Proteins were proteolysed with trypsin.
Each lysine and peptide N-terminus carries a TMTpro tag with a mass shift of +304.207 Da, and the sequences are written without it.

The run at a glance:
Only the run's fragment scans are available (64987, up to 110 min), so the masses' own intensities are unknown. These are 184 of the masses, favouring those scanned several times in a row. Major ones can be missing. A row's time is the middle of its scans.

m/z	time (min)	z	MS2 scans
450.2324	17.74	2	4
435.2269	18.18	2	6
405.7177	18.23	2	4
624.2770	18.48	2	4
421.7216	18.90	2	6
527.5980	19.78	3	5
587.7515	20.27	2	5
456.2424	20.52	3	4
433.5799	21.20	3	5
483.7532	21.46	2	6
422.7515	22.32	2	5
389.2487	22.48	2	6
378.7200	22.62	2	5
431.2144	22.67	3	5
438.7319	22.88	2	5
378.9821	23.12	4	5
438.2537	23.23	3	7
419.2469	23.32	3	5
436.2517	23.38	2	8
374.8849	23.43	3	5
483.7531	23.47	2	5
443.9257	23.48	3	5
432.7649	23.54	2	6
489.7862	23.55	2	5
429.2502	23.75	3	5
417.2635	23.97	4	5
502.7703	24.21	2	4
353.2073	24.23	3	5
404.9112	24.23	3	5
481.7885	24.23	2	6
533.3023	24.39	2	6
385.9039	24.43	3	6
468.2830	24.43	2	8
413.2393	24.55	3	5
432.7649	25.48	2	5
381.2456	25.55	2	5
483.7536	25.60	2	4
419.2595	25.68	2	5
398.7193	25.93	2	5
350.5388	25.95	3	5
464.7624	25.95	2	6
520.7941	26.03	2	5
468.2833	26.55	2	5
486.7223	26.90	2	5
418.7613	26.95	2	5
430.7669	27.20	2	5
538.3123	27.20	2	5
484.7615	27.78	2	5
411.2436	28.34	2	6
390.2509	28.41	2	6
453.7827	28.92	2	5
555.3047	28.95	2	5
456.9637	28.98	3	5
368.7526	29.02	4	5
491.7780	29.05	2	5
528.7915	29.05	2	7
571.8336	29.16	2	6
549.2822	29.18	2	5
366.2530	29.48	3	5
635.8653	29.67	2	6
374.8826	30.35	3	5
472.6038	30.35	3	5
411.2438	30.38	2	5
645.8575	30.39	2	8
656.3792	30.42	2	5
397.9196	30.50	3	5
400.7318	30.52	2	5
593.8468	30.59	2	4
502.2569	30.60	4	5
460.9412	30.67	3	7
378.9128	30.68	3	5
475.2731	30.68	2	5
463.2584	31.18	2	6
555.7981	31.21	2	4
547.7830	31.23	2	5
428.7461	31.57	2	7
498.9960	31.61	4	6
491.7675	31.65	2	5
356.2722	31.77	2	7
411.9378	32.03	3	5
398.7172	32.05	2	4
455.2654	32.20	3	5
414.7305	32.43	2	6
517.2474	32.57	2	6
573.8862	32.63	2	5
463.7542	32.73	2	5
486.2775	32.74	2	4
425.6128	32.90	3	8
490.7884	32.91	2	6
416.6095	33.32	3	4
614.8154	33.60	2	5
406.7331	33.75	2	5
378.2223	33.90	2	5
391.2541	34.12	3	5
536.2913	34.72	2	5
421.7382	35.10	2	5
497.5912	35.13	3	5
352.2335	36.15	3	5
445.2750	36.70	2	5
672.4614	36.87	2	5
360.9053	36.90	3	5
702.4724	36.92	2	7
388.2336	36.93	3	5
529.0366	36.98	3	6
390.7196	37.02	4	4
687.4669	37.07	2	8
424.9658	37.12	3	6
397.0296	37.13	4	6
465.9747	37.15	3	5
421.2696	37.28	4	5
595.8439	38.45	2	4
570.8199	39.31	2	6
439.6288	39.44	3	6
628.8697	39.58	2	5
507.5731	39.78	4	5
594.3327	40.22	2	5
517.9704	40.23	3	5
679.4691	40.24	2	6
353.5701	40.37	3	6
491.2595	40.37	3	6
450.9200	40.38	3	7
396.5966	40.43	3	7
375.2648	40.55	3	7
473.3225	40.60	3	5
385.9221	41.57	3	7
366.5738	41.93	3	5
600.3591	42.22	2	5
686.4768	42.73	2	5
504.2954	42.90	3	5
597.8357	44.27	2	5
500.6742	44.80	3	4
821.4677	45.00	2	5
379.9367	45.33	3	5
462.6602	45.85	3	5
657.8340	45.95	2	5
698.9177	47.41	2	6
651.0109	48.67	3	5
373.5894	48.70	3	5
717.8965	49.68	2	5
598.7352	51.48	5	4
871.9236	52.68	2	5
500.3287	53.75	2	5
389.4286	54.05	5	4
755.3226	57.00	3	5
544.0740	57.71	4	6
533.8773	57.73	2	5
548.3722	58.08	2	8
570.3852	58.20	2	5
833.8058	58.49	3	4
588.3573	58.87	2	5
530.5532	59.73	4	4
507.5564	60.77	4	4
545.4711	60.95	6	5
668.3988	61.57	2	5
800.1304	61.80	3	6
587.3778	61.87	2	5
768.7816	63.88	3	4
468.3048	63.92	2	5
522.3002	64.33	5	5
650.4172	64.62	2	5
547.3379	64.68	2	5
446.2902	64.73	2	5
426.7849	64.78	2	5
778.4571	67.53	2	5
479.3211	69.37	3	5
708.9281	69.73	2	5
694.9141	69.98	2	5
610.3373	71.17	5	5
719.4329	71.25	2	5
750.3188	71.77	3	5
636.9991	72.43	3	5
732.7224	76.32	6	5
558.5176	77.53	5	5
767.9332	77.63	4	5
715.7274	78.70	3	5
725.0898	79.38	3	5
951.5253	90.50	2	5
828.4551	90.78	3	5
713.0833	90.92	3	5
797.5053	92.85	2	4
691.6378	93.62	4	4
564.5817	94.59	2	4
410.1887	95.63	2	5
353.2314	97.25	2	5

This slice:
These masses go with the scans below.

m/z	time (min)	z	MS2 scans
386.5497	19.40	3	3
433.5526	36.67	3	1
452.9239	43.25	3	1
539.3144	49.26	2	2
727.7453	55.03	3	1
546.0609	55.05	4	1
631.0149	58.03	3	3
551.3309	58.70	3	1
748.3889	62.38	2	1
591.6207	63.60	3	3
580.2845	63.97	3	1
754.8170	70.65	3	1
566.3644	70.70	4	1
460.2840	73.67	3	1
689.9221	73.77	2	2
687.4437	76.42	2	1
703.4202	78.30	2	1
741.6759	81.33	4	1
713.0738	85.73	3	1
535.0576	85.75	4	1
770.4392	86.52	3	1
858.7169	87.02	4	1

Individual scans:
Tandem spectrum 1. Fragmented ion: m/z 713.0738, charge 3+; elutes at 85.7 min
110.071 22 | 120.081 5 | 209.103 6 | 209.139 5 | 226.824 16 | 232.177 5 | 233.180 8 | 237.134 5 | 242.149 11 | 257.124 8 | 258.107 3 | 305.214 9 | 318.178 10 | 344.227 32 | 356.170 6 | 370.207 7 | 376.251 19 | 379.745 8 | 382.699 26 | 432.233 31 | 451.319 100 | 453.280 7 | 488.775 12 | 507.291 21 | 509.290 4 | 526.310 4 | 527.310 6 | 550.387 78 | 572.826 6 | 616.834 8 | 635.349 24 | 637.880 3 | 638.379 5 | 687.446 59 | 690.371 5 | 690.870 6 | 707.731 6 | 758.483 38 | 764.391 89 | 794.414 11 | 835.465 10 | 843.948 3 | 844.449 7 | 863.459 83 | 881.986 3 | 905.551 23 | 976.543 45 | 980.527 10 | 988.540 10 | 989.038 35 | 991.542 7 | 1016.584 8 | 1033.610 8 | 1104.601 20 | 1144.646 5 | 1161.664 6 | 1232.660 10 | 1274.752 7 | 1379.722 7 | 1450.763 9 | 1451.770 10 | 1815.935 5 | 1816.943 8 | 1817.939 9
Best hit: AMQEVLQQFAHVK (99%)
Annotated peaks: 110.071 is Imm-H, 120.081 is Imm-F, 209.103 is internal-AH, 209.139 is internal-HV-28, 237.134 is internal-HV, 242.149 is internal-LQ, 257.124 is internal-QQ, 258.107 is internal-QE, 305.214 is intact tag, 344.227 is y3^2, 356.170 is internal-FAH, 370.207 is internal-LQQ, 376.251 is b1, 379.745 is y4^2, 451.319 is y1, 453.280 is y5^2, 507.291 is b2, 550.387 is y2, 572.826 is y7-17^2, 635.349 is b3, 637.880 is y8^2, 638.379 is y8^2+i, 687.446 is y3, 758.483 is y4, 764.391 is b4, 794.414 is b11^2, 835.465 is a5, 843.948 is b12^2, 844.449 is b12^2+i, 863.459 is b5, 905.551 is y5, 976.543 is b6, 1016.584 is y6-17, 1033.610 is y6, 1104.601 is b7, 1144.646 is y7-17, 1161.664 is y7, 1232.660 is b8, 1274.752 is y8, 1379.722 is b9, 1450.763 is b10, 1451.770 is b10+i

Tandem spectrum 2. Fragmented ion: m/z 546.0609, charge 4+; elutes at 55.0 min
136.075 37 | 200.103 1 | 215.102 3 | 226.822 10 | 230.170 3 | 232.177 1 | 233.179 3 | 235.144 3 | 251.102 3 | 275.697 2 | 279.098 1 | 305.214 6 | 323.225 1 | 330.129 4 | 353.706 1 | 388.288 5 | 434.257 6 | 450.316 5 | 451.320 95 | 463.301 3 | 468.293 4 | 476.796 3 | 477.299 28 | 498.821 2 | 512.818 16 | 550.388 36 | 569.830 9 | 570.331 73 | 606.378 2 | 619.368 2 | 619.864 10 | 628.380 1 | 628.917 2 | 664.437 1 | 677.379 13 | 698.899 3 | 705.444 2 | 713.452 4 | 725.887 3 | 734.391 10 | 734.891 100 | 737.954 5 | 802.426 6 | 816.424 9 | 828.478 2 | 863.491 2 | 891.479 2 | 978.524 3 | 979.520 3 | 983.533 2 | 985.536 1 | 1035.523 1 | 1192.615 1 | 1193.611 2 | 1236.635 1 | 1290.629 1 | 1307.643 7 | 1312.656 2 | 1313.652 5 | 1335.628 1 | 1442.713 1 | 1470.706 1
Best hit: ESKADVDDYVK (99%)
Annotated peaks: 136.075 is Imm-Y, 215.102 is internal-DV, 251.102 is internal-DY-28, 275.697 is y2^2, 279.098 is internal-DY, 305.214 is intact tag, 330.129 is internal-DVD, 434.257 is b1, 451.320 is y1, 468.293 is b3-18^2, 477.299 is b3^2, 512.818 is b4^2, 550.388 is y2, 570.331 is b5^2, 619.864 is b6^2, 677.379 is b7^2, 713.452 is y3, 725.887 is b8-18^2, 734.891 is b8^2, 816.424 is b9^2, 828.478 is y4

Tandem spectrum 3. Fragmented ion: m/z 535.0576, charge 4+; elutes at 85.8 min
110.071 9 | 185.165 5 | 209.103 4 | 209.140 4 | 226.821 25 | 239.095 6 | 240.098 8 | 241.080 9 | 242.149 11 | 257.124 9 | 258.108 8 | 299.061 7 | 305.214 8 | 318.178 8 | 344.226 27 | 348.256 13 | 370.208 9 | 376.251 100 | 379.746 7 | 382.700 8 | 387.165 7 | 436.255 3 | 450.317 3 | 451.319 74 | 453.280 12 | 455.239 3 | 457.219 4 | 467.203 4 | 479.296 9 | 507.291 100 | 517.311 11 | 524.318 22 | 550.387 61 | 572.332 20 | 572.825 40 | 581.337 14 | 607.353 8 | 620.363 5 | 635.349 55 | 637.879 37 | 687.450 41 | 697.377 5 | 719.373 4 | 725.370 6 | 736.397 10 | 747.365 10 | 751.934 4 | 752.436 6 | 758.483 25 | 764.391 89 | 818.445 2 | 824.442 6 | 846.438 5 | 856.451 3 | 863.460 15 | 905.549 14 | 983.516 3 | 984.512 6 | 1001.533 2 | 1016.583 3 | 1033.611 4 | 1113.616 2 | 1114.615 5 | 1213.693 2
The same neutral mass as scan 1, at another charge and at about the same time. The peaks in common include scan 1's y3, y3^2, y4, y4^2, y5, y5^2, y6 and y8^2.
Best hit: AMQEVLQQFAHVK (99%)
Annotated peaks: 110.071 is Imm-H, 209.103 is internal-AH, 240.098 is internal-QE-18, 242.149 is internal-LQ, 257.124 is internal-QQ, 258.108 is internal-QE, 305.214 is intact tag, 344.226 is y3^2, 348.256 is a1, 370.208 is internal-LQQ, 376.251 is b1, 379.746 is y4^2, 451.319 is y1, 453.280 is y5^2, 455.239 is internal-FAHV, 479.296 is a2, 507.291 is b2, 517.311 is y6^2, 550.387 is y2, 572.825 is y7-17^2, 581.337 is y7^2, 607.353 is a3, 635.349 is b3, 637.879 is y8^2, 687.450 is y3, 736.397 is a4, 747.365 is b4-17, 751.934 is y10^2, 752.436 is y10^2+i, 758.483 is y4, 764.391 is b4, 846.438 is b5-17, 863.460 is b5, 905.549 is y5, 1016.583 is y6-17, 1033.611 is y6

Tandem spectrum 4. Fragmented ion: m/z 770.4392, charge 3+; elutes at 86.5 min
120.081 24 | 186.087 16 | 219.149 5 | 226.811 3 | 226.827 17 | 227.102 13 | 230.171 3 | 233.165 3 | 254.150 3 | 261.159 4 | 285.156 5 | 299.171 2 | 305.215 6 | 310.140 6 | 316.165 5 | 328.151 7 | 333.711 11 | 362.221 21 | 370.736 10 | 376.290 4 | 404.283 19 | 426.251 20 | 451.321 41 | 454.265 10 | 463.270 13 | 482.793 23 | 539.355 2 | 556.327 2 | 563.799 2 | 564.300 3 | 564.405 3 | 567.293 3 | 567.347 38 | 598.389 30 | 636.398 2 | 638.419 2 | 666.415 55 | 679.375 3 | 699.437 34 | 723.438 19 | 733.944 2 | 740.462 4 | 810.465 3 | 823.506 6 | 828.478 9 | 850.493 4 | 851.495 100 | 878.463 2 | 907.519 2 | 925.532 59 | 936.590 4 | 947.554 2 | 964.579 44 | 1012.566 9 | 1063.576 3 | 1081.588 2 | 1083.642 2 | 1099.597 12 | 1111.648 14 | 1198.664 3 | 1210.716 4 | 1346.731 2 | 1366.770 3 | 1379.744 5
Best hit: VYVGQLFVSSPETFK (99%)
Annotated peaks: 120.081 is Imm-F, 186.087 is internal-GQ, 227.102 is internal-PE, 233.165 is internal-LF-28, 261.159 is internal-LF, 285.156 is internal-VGQ, 299.171 is internal-GQL, 305.215 is intact tag, 310.140 is internal-PET-18, 328.151 is internal-PET, 376.290 is a1, 404.283 is b1, 451.321 is y1, 454.265 is y5-18^2, 463.270 is y5^2, 539.355 is a2, 567.347 is b2, 598.389 is y2, 638.419 is a3, 666.415 is b3, 699.437 is y3, 723.438 is b4, 810.465 is y4-18, 823.506 is a5, 828.478 is y4, 851.495 is b5, 907.519 is y5-18, 925.532 is y5, 936.590 is a6, 947.554 is b6-17, 964.579 is b6, 1012.566 is y6, 1081.588 is y7-18, 1099.597 is y7, 1111.648 is b7, 1198.664 is y8, 1210.716 is b8, 1366.770 is b10-18

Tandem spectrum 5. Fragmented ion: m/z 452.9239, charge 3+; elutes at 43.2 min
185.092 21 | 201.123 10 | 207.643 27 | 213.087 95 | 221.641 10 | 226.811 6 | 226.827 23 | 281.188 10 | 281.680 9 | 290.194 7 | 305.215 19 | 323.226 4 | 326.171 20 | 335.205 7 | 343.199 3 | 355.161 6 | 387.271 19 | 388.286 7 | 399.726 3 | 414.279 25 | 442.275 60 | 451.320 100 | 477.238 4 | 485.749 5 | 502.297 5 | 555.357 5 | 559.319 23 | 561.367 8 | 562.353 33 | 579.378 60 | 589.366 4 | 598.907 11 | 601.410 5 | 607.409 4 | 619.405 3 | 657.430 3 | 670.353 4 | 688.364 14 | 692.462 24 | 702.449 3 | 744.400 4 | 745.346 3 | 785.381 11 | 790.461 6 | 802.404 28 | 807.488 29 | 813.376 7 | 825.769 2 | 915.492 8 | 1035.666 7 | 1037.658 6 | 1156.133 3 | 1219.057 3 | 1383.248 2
Best hit: HINEGDVLR (99%)
Annotated peaks: 221.641 is b1^2, 305.215 is intact tag, 335.205 is b3^2, 387.271 is y3, 399.726 is b4^2, 414.279 is a1, 442.275 is b1, 477.238 is b6-17^2, 485.749 is b6^2, 502.297 is y4, 555.357 is b2, 559.319 is y5, 670.353 is y6-18, 688.364 is y6, 785.381 is y7-17, 802.404 is y7, 915.492 is y8

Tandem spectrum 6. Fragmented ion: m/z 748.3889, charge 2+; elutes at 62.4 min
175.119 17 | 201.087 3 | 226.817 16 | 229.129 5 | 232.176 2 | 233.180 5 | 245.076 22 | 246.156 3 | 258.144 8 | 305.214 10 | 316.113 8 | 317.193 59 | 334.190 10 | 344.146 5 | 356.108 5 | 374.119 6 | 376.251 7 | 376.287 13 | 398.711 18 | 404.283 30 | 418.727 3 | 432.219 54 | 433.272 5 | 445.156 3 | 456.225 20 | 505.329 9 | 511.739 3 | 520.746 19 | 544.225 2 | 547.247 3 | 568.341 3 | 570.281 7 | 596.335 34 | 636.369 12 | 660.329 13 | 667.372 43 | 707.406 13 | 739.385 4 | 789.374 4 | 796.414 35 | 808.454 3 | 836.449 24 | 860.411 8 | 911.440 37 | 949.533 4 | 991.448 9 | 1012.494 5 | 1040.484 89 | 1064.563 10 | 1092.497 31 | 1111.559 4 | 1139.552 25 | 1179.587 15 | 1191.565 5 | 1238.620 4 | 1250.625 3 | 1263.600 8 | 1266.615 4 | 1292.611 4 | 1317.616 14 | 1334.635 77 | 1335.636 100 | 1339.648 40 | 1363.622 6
Best hit: VTMAELDDAAR (99%)
Annotated peaks: 175.119 is y1, 229.129 is y2-17, 246.156 is y2, 305.214 is intact tag, 317.193 is y3, 344.146 is internal-LDD, 376.287 is a1, 404.283 is b1, 432.219 is y4, 505.329 is b2, 547.247 is y5, 636.369 is b3, 660.329 is y6, 707.406 is b4, 739.385 is parent-18^2, 789.374 is y7, 808.454 is a5, 836.449 is b5, 860.411 is y8, 949.533 is b6, 991.448 is y9, 1064.563 is b7, 1092.497 is y10, 1179.587 is b8, 1250.625 is b9

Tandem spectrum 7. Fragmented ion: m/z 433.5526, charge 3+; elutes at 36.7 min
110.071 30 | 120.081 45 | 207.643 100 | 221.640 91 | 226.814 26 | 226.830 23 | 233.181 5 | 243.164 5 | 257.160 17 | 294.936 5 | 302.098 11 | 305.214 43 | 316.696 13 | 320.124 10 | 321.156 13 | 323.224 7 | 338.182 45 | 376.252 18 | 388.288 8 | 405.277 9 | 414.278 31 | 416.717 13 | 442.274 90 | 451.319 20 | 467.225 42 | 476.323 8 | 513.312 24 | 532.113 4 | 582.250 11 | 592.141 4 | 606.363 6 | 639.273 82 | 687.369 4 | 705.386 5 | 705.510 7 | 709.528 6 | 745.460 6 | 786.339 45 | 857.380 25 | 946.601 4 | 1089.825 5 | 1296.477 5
Best hit: HAFGDQ(deam)YR (99%)
Annotated peaks: 110.071 is Imm-H, 120.081 is Imm-F, 221.640 is b1^2, 257.160 is b2^2, 302.098 is internal-GDQ(deam), 305.214 is intact tag, 320.124 is internal-FGD, 321.156 is y2-17, 338.182 is y2, 414.278 is a1, 416.717 is b5^2, 442.274 is b1, 467.225 is y3, 513.312 is b2, 582.250 is y4, 639.273 is y5, 786.339 is y6, 857.380 is y7

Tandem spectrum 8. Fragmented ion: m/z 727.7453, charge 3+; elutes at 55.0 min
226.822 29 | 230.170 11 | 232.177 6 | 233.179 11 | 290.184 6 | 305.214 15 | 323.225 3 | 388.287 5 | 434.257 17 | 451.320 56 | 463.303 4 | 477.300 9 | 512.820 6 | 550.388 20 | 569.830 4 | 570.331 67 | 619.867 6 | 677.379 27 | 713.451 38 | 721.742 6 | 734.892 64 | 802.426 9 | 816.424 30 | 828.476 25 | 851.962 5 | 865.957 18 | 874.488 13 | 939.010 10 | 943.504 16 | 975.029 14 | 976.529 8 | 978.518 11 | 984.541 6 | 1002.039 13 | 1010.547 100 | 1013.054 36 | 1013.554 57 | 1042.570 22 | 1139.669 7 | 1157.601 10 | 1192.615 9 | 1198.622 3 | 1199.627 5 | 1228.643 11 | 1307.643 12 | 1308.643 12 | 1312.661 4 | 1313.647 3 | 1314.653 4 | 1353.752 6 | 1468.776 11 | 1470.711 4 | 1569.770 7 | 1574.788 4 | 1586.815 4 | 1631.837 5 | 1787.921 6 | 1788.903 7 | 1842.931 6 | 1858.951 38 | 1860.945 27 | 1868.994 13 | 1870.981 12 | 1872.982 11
Same neutral mass as scan 2, in a different charge state and at about the same time. The peaks in common include that scan's b6^2, b7^2, b8^2, b9^2, y1, y2, y3 and y4.
Best hit: ESKADVDDYVK (99%)
Annotated peaks: 305.214 is intact tag, 434.257 is b1, 451.320 is y1, 477.300 is b3^2, 512.820 is b4^2, 550.388 is y2, 570.331 is b5^2, 619.867 is b6^2, 677.379 is b7^2, 713.451 is y3, 721.742 is parent-18^3, 734.892 is b8^2, 816.424 is b9^2, 828.476 is y4, 865.957 is b10^2, 874.488 is y10^2, 943.504 is y5, 1042.570 is y6, 1157.601 is y7, 1228.643 is y8, 1353.752 is b7, 1468.776 is b8, 1631.837 is b9

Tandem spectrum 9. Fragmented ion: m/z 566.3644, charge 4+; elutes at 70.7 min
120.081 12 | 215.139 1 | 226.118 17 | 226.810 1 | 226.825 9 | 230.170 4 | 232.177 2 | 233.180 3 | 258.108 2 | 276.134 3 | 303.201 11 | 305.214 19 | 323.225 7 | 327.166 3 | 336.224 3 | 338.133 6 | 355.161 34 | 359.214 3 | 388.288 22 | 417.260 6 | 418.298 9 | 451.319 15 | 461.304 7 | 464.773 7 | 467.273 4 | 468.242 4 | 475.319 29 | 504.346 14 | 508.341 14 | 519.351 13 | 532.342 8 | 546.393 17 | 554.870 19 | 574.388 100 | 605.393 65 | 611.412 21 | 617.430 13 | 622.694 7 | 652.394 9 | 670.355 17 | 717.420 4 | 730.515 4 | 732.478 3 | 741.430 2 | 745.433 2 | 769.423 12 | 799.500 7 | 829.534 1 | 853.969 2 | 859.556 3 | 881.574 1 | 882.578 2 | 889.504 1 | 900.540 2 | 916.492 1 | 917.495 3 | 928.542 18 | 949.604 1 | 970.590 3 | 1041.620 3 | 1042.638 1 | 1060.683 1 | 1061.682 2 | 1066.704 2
Best hit: IGVPQEIIAKPGK (99%)
Annotated peaks: 226.118 is internal-PQ, 258.108 is internal-QE, 303.201 is y3^2, 305.214 is intact tag, 355.161 is internal-PQE, 418.298 is b1, 451.319 is y1, 468.242 is internal-PQEI, 475.319 is b2, 504.346 is internal-AK, 508.341 is y2, 519.351 is y4^2, 546.393 is a3, 554.870 is y5^2, 574.388 is b3, 605.393 is y3, 611.412 is y6^2, 617.430 is internal-IAK, 730.515 is internal-IIAK, 732.478 is y8^2, 799.500 is b5, 829.534 is b10^2, 900.540 is a6, 928.542 is b6, 1041.620 is b7
Likely interfering peptide: MYAVFQSGGK, charge 3, m/z 565.98; its peaks: 652.394 is y4, 670.355 is b3, 769.423 is b4, 916.492 is b5

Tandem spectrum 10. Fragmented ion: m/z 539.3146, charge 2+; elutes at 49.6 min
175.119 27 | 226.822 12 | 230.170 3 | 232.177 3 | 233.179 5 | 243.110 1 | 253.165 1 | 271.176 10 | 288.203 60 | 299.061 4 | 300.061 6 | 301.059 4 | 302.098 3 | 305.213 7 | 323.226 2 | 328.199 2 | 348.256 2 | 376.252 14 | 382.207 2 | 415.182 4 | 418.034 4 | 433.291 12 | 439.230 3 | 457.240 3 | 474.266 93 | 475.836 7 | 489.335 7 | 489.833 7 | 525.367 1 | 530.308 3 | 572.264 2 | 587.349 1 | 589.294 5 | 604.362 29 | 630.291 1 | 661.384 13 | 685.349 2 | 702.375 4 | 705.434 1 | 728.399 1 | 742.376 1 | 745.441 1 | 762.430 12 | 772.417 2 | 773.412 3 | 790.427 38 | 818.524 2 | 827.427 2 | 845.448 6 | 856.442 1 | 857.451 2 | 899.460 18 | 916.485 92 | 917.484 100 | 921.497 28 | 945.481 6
Best hit: ALDGELR (99%)
Annotated peaks: 175.119 is y1, 271.176 is y2-17, 288.203 is y2, 302.098 is internal-DGE, 305.213 is intact tag, 348.256 is a1, 376.252 is b1, 415.182 is internal-LDGE, 457.240 is y4-17, 474.266 is y4, 489.335 is b2, 530.308 is parent-18^2, 572.264 is y5-17, 589.294 is y5, 604.362 is b3, 661.384 is b4, 685.349 is y6-17, 702.375 is y6, 762.430 is a5, 772.417 is b5-18, 790.427 is b5

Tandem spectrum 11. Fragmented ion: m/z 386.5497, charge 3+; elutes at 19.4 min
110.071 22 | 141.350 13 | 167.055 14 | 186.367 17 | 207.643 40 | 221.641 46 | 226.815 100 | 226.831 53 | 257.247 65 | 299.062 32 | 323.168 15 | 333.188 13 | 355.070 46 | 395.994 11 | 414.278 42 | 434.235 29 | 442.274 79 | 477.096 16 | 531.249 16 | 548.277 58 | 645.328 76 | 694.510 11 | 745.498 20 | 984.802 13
Best hit: HAPNTGTR (90%)
Annotated peaks: 110.071 is Imm-H, 221.641 is b1^2, 323.168 is y6^2, 333.188 is y3, 414.278 is a1, 434.235 is y4, 442.274 is b1, 531.249 is y5-17, 548.277 is y5, 645.328 is y6

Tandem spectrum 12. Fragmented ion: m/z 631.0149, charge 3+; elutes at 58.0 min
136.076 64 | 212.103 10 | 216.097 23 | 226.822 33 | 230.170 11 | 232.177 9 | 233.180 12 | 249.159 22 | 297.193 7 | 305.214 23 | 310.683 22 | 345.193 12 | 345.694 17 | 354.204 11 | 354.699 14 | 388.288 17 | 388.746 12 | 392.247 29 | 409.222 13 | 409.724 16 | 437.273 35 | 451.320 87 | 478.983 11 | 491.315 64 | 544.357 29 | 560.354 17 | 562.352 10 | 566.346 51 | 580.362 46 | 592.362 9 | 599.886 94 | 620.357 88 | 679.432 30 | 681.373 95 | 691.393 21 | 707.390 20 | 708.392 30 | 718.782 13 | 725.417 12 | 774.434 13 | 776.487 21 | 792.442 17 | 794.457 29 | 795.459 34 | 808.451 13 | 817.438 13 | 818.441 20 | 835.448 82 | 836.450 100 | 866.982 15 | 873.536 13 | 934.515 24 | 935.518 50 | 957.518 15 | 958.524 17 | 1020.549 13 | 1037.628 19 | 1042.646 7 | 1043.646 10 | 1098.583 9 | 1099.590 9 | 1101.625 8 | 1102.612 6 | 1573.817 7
Best hit: SVESQVYIDDK (99%)
Annotated peaks: 136.076 is Imm-Y, 305.214 is intact tag, 392.247 is b1, 451.320 is y1, 491.315 is b2, 566.346 is y2, 592.362 is a3, 620.357 is b3, 681.373 is y3, 707.390 is b4, 794.457 is y4, 817.438 is b5-18, 835.448 is b5, 934.515 is b6, 957.518 is y5, 958.524 is y5+i
Likely interfering peptide: ESVATVEPPVEK, charge 3, m/z 631.70; its peaks: 580.362 is y2, 679.432 is y3, 691.393 is b4, 776.487 is y4, 792.442 is b5, 873.536 is y5, 1020.549 is b7

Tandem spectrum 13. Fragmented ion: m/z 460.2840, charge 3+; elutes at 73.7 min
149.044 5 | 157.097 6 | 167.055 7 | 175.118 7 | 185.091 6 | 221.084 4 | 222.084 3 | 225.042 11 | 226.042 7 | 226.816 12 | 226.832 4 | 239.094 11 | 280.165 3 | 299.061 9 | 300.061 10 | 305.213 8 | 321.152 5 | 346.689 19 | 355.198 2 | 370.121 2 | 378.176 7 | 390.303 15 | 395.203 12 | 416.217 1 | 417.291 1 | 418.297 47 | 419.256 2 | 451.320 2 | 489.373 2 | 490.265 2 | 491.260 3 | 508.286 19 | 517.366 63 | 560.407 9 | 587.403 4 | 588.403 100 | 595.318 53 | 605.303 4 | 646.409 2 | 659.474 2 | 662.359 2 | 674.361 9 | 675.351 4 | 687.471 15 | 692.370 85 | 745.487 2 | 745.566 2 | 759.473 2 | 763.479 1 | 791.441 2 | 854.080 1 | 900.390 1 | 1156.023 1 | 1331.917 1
Best hit: IVAVPSLGYR (99%)
Annotated peaks: 157.097 is internal-PS-28, 175.118 is y1, 185.091 is internal-PS, 305.213 is intact tag, 321.152 is y2-17, 346.689 is y6^2, 355.198 is internal-AVPS, 378.176 is y3-17, 390.303 is a1, 395.203 is y3, 418.297 is b1, 489.373 is a2, 491.260 is y4-17, 508.286 is y4, 517.366 is b2, 560.407 is a3, 588.403 is b3, 595.318 is y5, 659.474 is a4, 674.361 is y6-18, 675.351 is y6-17, 687.471 is b4, 692.370 is y6, 791.441 is y7

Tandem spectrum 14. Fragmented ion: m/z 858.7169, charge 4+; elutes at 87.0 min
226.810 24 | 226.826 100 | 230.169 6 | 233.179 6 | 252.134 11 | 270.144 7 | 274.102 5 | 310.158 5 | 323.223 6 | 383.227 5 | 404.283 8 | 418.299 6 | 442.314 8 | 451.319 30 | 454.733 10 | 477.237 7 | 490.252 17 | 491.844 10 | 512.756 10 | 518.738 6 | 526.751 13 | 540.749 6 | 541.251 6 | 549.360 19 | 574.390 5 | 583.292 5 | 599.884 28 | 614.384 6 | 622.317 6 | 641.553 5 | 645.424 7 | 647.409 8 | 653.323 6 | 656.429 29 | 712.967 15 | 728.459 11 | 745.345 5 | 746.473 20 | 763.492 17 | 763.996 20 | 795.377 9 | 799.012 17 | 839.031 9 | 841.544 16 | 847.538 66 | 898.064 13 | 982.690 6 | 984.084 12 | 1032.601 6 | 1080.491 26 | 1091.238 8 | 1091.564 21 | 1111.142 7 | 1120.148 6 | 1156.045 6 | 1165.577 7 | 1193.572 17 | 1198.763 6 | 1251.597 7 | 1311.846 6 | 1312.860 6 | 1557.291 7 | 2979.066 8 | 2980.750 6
Best hit: VSGGSYEYFEGMGLPELISEVKK (90%)
Annotated peaks: 404.283 is b1, 442.314 is y2^2, 451.319 is y1, 491.844 is y3^2, 599.884 is y5^2, 656.429 is y6^2, 712.967 is y7^2, 982.690 is y3, 1198.763 is y5, 1311.846 is y6, 1312.860 is y6+i

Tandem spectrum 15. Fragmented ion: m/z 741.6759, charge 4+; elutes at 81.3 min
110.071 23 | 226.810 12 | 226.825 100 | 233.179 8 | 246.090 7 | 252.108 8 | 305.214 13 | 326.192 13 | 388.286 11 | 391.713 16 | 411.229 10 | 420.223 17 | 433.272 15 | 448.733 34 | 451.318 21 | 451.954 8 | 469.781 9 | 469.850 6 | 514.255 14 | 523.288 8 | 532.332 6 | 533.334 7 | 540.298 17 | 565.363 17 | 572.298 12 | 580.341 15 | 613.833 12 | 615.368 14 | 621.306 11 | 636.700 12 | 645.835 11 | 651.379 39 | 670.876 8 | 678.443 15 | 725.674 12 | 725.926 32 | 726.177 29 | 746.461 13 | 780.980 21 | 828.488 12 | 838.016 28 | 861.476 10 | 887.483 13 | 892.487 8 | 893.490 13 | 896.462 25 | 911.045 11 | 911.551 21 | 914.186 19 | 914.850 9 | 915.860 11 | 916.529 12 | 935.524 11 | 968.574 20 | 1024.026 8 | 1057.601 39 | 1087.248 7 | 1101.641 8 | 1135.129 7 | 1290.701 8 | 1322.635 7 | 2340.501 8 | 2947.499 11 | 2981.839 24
Best hit: AM(ox)QLGAHNFIAKPVTVEMILR (90%)
Annotated peaks: 110.071 is Imm-H, 305.214 is intact tag, 523.288 is b2, 532.332 is y4, 572.298 is b8^2, 645.835 is b9^2, 725.674 is parent-64^4, 725.926 is parent-64^4+i, 726.177 is parent-64^4+2i, 780.980 is y11^2, 828.488 is b6-64, 861.476 is y7, 892.487 is b6, 911.045 is y13^2, 911.551 is y13^2+i, 1057.601 is y9
Likely interfering peptide: GAFAMGGM(ox)AAFIPSKDEEHNNQVLNK, charge 5, m/z 741.79; its peaks: 433.272 is b2, 451.318 is y1, 565.363 is y2, 580.341 is b3, 651.379 is b4, 678.443 is y3, 896.462 is b7

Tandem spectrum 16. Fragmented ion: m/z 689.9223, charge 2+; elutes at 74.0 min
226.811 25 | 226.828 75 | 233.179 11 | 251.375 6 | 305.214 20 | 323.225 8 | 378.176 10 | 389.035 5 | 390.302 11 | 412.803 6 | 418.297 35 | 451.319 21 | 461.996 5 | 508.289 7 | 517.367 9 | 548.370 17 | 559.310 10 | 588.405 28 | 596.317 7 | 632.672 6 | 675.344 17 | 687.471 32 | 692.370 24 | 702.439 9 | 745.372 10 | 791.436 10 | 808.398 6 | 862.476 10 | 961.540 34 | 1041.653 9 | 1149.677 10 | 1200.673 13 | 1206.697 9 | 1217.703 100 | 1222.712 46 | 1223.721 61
The same neutral mass as scan 13, in a different charge state and at about the same time. Recurring here: scan 13's b1, b2, b3, b4, y4, y6 and y7.
Best hit: IVAVPSLGYR (99%)
Annotated peaks: 305.214 is intact tag, 378.176 is y3-17, 390.302 is a1, 418.297 is b1, 508.289 is y4, 517.367 is b2, 588.405 is b3, 675.344 is y6-17, 687.471 is b4, 692.370 is y6, 791.436 is y7, 862.476 is y8, 961.540 is y9, 1041.653 is b8

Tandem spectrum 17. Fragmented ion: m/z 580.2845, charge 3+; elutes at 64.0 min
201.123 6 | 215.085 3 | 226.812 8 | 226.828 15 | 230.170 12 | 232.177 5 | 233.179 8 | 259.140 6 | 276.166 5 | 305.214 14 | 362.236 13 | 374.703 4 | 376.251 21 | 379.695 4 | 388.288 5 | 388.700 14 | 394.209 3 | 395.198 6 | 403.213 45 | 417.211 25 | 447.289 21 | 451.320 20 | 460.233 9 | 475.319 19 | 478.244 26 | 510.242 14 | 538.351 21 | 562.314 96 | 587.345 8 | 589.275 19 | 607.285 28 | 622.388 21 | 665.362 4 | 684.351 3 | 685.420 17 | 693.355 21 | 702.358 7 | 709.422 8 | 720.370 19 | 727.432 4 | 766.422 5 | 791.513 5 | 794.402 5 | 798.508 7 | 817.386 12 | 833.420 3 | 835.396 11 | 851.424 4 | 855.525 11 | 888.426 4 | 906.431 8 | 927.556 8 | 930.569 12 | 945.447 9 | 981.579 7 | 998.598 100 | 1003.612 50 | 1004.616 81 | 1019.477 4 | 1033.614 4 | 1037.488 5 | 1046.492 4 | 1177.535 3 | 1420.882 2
Best hit: AADMT(-h2o)GADIEAMTR (40%); or AADMTGAD(-h2o)IEAMTR (35%)
The doubt is over which residue is modified.
Annotated peaks, assuming the first: 259.140 is y2-17, 276.166 is y2, 305.214 is intact tag, 376.251 is b1, 447.289 is b2, 460.233 is y4-18, 478.244 is y4, 562.314 is b3, 589.275 is y11^2, 607.285 is y5, 665.362 is a4, 693.355 is b4, 702.358 is y6-18, 720.370 is y6, 817.386 is y7-18, 833.420 is b6, 835.396 is y7, 888.426 is y8-18, 906.431 is y8, 945.447 is y9-18, 1019.477 is b8, 1046.492 is y10, 1177.535 is y11

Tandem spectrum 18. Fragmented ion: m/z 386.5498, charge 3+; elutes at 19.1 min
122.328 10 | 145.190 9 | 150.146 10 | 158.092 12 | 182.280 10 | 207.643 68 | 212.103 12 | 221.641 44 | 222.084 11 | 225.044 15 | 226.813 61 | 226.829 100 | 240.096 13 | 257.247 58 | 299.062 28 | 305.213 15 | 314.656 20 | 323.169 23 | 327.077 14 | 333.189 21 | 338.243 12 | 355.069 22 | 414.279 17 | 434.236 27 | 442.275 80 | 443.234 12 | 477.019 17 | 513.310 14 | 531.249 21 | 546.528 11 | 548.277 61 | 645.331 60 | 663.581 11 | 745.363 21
Same precursor as scan 11 and at about the same time. Shared peaks include that scan's b1, b1^2, y3, y4, y5, y6 and y6^2.
Best hit: HAPNTGTR (85%)
Annotated peaks: 158.092 is y1-17, 212.103 is internal-PN, 221.641 is b1^2, 305.213 is intact tag, 314.656 is y6-17^2, 323.169 is y6^2, 333.189 is y3, 414.279 is a1, 434.236 is y4, 442.275 is b1, 513.310 is b2, 531.249 is y5-17, 548.277 is y5, 645.331 is y6

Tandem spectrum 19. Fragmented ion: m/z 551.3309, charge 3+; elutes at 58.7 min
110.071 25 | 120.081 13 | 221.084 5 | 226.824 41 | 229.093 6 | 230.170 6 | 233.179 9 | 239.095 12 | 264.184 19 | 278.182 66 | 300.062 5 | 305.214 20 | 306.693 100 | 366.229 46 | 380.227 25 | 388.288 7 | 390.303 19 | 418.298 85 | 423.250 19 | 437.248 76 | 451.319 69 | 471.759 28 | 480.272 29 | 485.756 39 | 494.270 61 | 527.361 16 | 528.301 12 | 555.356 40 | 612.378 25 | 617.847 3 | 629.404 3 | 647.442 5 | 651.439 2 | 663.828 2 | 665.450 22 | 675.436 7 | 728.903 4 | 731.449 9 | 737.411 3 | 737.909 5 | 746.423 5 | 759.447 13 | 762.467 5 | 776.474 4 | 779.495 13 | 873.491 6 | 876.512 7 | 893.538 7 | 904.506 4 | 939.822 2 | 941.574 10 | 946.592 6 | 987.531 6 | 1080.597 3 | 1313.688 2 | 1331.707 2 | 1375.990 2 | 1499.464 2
Best hit: LHGFNNLTK (99%)
Annotated peaks: 110.071 is Imm-H, 120.081 is Imm-F, 229.093 is internal-NN, 278.182 is b2^2, 305.214 is intact tag, 306.693 is b3^2, 380.227 is b4^2, 390.303 is a1, 418.298 is b1, 437.248 is b5^2, 451.319 is y1, 485.756 is b6-17^2, 494.270 is b6^2, 527.361 is a2, 555.356 is b2, 612.378 is b3, 617.847 is y8^2, 647.442 is y3-18, 665.450 is y3, 731.449 is a4, 759.447 is b4, 762.467 is y4-17, 779.495 is y4, 873.491 is b5, 876.512 is y5-17, 893.538 is y5, 987.531 is b6, 1080.597 is y7-17

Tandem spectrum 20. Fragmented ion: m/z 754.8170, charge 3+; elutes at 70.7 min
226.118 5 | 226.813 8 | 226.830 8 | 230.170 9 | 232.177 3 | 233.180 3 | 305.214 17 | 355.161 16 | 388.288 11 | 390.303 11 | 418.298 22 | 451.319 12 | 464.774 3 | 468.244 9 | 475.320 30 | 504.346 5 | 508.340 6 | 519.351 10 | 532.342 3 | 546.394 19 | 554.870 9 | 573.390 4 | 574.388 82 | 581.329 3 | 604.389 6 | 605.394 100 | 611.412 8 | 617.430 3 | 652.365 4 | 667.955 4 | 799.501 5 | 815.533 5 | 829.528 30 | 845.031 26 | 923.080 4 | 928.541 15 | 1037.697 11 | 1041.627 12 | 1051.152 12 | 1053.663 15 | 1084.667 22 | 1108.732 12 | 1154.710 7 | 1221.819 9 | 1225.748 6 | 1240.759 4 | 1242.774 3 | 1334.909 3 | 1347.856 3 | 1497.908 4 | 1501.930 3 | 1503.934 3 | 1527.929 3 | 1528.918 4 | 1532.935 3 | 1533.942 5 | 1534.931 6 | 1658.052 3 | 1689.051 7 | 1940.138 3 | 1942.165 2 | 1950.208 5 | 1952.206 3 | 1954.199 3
The same neutral mass as scan 9, in a different charge state and at about the same time. The peaks in common include scan 9's b7, b10^2, y1, y2, y3, y4^2, y5^2 and y6^2.
Best hit: IGVPQEIIAKPGK (99%)
Annotated peaks: 226.118 is internal-PQ, 305.214 is intact tag, 355.161 is internal-PQE, 390.303 is a1, 418.298 is b1, 451.319 is y1, 468.244 is internal-PQEI, 475.320 is b2, 504.346 is internal-AK, 508.340 is y2, 519.351 is y4^2, 546.394 is a3, 554.870 is y5^2, 574.388 is b3, 581.329 is internal-PQEII, 605.394 is y3, 611.412 is y6^2, 617.430 is internal-IAK, 652.365 is internal-PQEIIA, 667.955 is y7^2, 799.501 is b5, 829.528 is b10^2, 845.031 is y10^2, 923.080 is y12^2, 928.541 is b6, 1037.697 is y4, 1041.627 is b7, 1108.732 is y5, 1154.710 is b8, 1221.819 is y6, 1225.748 is b9, 1334.909 is y7, 1658.052 is b10, 1689.051 is y10

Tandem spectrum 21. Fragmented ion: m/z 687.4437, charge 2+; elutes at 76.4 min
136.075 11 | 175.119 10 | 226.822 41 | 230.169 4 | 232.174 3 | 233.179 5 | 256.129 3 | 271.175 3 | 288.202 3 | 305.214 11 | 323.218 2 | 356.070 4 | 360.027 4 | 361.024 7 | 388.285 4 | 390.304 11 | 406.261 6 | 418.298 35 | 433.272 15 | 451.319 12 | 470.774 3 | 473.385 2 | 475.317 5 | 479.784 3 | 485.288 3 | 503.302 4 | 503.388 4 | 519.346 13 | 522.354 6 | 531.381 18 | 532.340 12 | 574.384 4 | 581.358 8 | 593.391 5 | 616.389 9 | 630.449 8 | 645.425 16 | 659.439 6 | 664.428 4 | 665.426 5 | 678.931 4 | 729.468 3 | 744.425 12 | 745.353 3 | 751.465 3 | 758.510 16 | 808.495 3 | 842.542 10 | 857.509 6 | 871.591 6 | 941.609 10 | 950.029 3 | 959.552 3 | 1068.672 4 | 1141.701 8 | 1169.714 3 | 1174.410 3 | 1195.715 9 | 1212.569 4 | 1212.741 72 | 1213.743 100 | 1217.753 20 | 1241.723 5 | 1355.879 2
Best hit: QVLLLNTIR (99%)
Annotated peaks: 175.119 is y1, 271.175 is y2-17, 288.202 is y2, 305.214 is intact tag, 433.272 is b1, 485.288 is y4-18, 532.340 is b2, 645.425 is b3, 678.931 is parent-17^2, 729.468 is y6, 758.510 is b4, 842.542 is y7, 871.591 is b5, 941.609 is y8, 1068.672 is b7-18
Likely interfering peptide: IYYITADSYAAAK, charge 3, m/z 686.72; its peaks: 451.319 is y1, 522.354 is y2, 581.358 is b2, 593.391 is y3, 664.428 is y4, 744.425 is b3, 857.509 is b4

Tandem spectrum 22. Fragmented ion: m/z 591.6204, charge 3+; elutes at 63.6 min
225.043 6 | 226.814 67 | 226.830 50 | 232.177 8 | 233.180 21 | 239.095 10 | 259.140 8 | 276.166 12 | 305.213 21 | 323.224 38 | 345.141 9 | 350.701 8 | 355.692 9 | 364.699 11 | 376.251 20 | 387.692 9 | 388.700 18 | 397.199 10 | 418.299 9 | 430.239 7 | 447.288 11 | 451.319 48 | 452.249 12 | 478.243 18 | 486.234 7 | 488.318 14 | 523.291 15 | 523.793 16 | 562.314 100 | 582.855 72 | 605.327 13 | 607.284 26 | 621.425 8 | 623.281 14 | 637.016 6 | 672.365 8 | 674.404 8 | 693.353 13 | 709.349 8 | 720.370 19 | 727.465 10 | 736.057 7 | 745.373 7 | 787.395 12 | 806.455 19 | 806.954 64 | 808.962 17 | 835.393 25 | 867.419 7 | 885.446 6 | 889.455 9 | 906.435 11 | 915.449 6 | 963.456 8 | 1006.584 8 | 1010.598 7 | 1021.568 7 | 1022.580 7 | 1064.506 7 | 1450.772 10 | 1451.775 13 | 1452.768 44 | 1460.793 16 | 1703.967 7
Best hit: AADM(ox)TGADIEAMTR (99%)
Annotated peaks: 259.140 is y2-17, 276.166 is y2, 305.213 is intact tag, 345.141 is internal-TGAD, 376.251 is b1, 447.288 is b2, 478.243 is y4, 562.314 is b3, 607.284 is y5, 709.349 is b4, 720.370 is y6, 835.393 is y7, 867.419 is b6, 906.435 is y8, 963.456 is y9, 1064.506 is y10

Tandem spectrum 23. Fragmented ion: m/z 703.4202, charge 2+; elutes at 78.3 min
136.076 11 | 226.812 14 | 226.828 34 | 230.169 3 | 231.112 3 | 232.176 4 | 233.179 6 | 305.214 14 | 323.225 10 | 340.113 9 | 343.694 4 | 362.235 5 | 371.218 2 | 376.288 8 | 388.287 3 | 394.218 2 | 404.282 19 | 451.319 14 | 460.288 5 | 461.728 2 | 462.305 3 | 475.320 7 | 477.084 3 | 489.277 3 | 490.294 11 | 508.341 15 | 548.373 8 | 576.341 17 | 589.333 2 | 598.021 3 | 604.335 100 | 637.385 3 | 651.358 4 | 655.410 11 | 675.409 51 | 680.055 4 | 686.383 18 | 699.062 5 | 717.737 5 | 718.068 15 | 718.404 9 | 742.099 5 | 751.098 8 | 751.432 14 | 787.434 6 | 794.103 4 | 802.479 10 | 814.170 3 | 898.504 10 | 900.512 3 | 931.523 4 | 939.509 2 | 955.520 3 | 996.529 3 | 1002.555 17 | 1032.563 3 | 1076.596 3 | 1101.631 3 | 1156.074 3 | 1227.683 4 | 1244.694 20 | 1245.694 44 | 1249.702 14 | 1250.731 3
Best hit: VAEFFGK (99%)
Annotated peaks: 305.214 is intact tag, 376.288 is a1, 404.282 is b1, 451.319 is y1, 475.320 is b2, 508.341 is y2, 655.410 is y3, 751.432 is b4, 802.479 is y4, 898.504 is b5, 931.523 is y5, 955.520 is b6, 1002.555 is y6

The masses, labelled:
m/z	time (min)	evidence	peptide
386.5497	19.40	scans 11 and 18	HAPNTGTR
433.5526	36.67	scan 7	HAFGDQ(deam)YR
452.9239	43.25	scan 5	HINEGDVLR
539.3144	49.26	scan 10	ALDGELR
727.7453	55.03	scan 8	ESKADVDDYVK
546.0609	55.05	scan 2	ESKADVDDYVK
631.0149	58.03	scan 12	SVESQVYIDDK
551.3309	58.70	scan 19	LHGFNNLTK
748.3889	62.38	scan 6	VTMAELDDAAR
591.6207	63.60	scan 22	AADM(ox)TGADIEAMTR
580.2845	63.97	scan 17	AADMT(-h2o)GADIEAMTR (only a guess)
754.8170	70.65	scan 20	IGVPQEIIAKPGK
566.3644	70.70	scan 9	IGVPQEIIAKPGK
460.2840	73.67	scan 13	IVAVPSLGYR
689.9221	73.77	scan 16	IVAVPSLGYR
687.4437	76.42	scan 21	QVLLLNTIR
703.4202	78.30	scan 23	VAEFFGK
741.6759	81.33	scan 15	AM(ox)QLGAHNFIAKPVTVEMILR
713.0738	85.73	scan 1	AMQEVLQQFAHVK
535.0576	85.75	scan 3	AMQEVLQQFAHVK
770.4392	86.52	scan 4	VYVGQLFVSSPETFK
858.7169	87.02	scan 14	VSGGSYEYFEGMGLPELISEVKK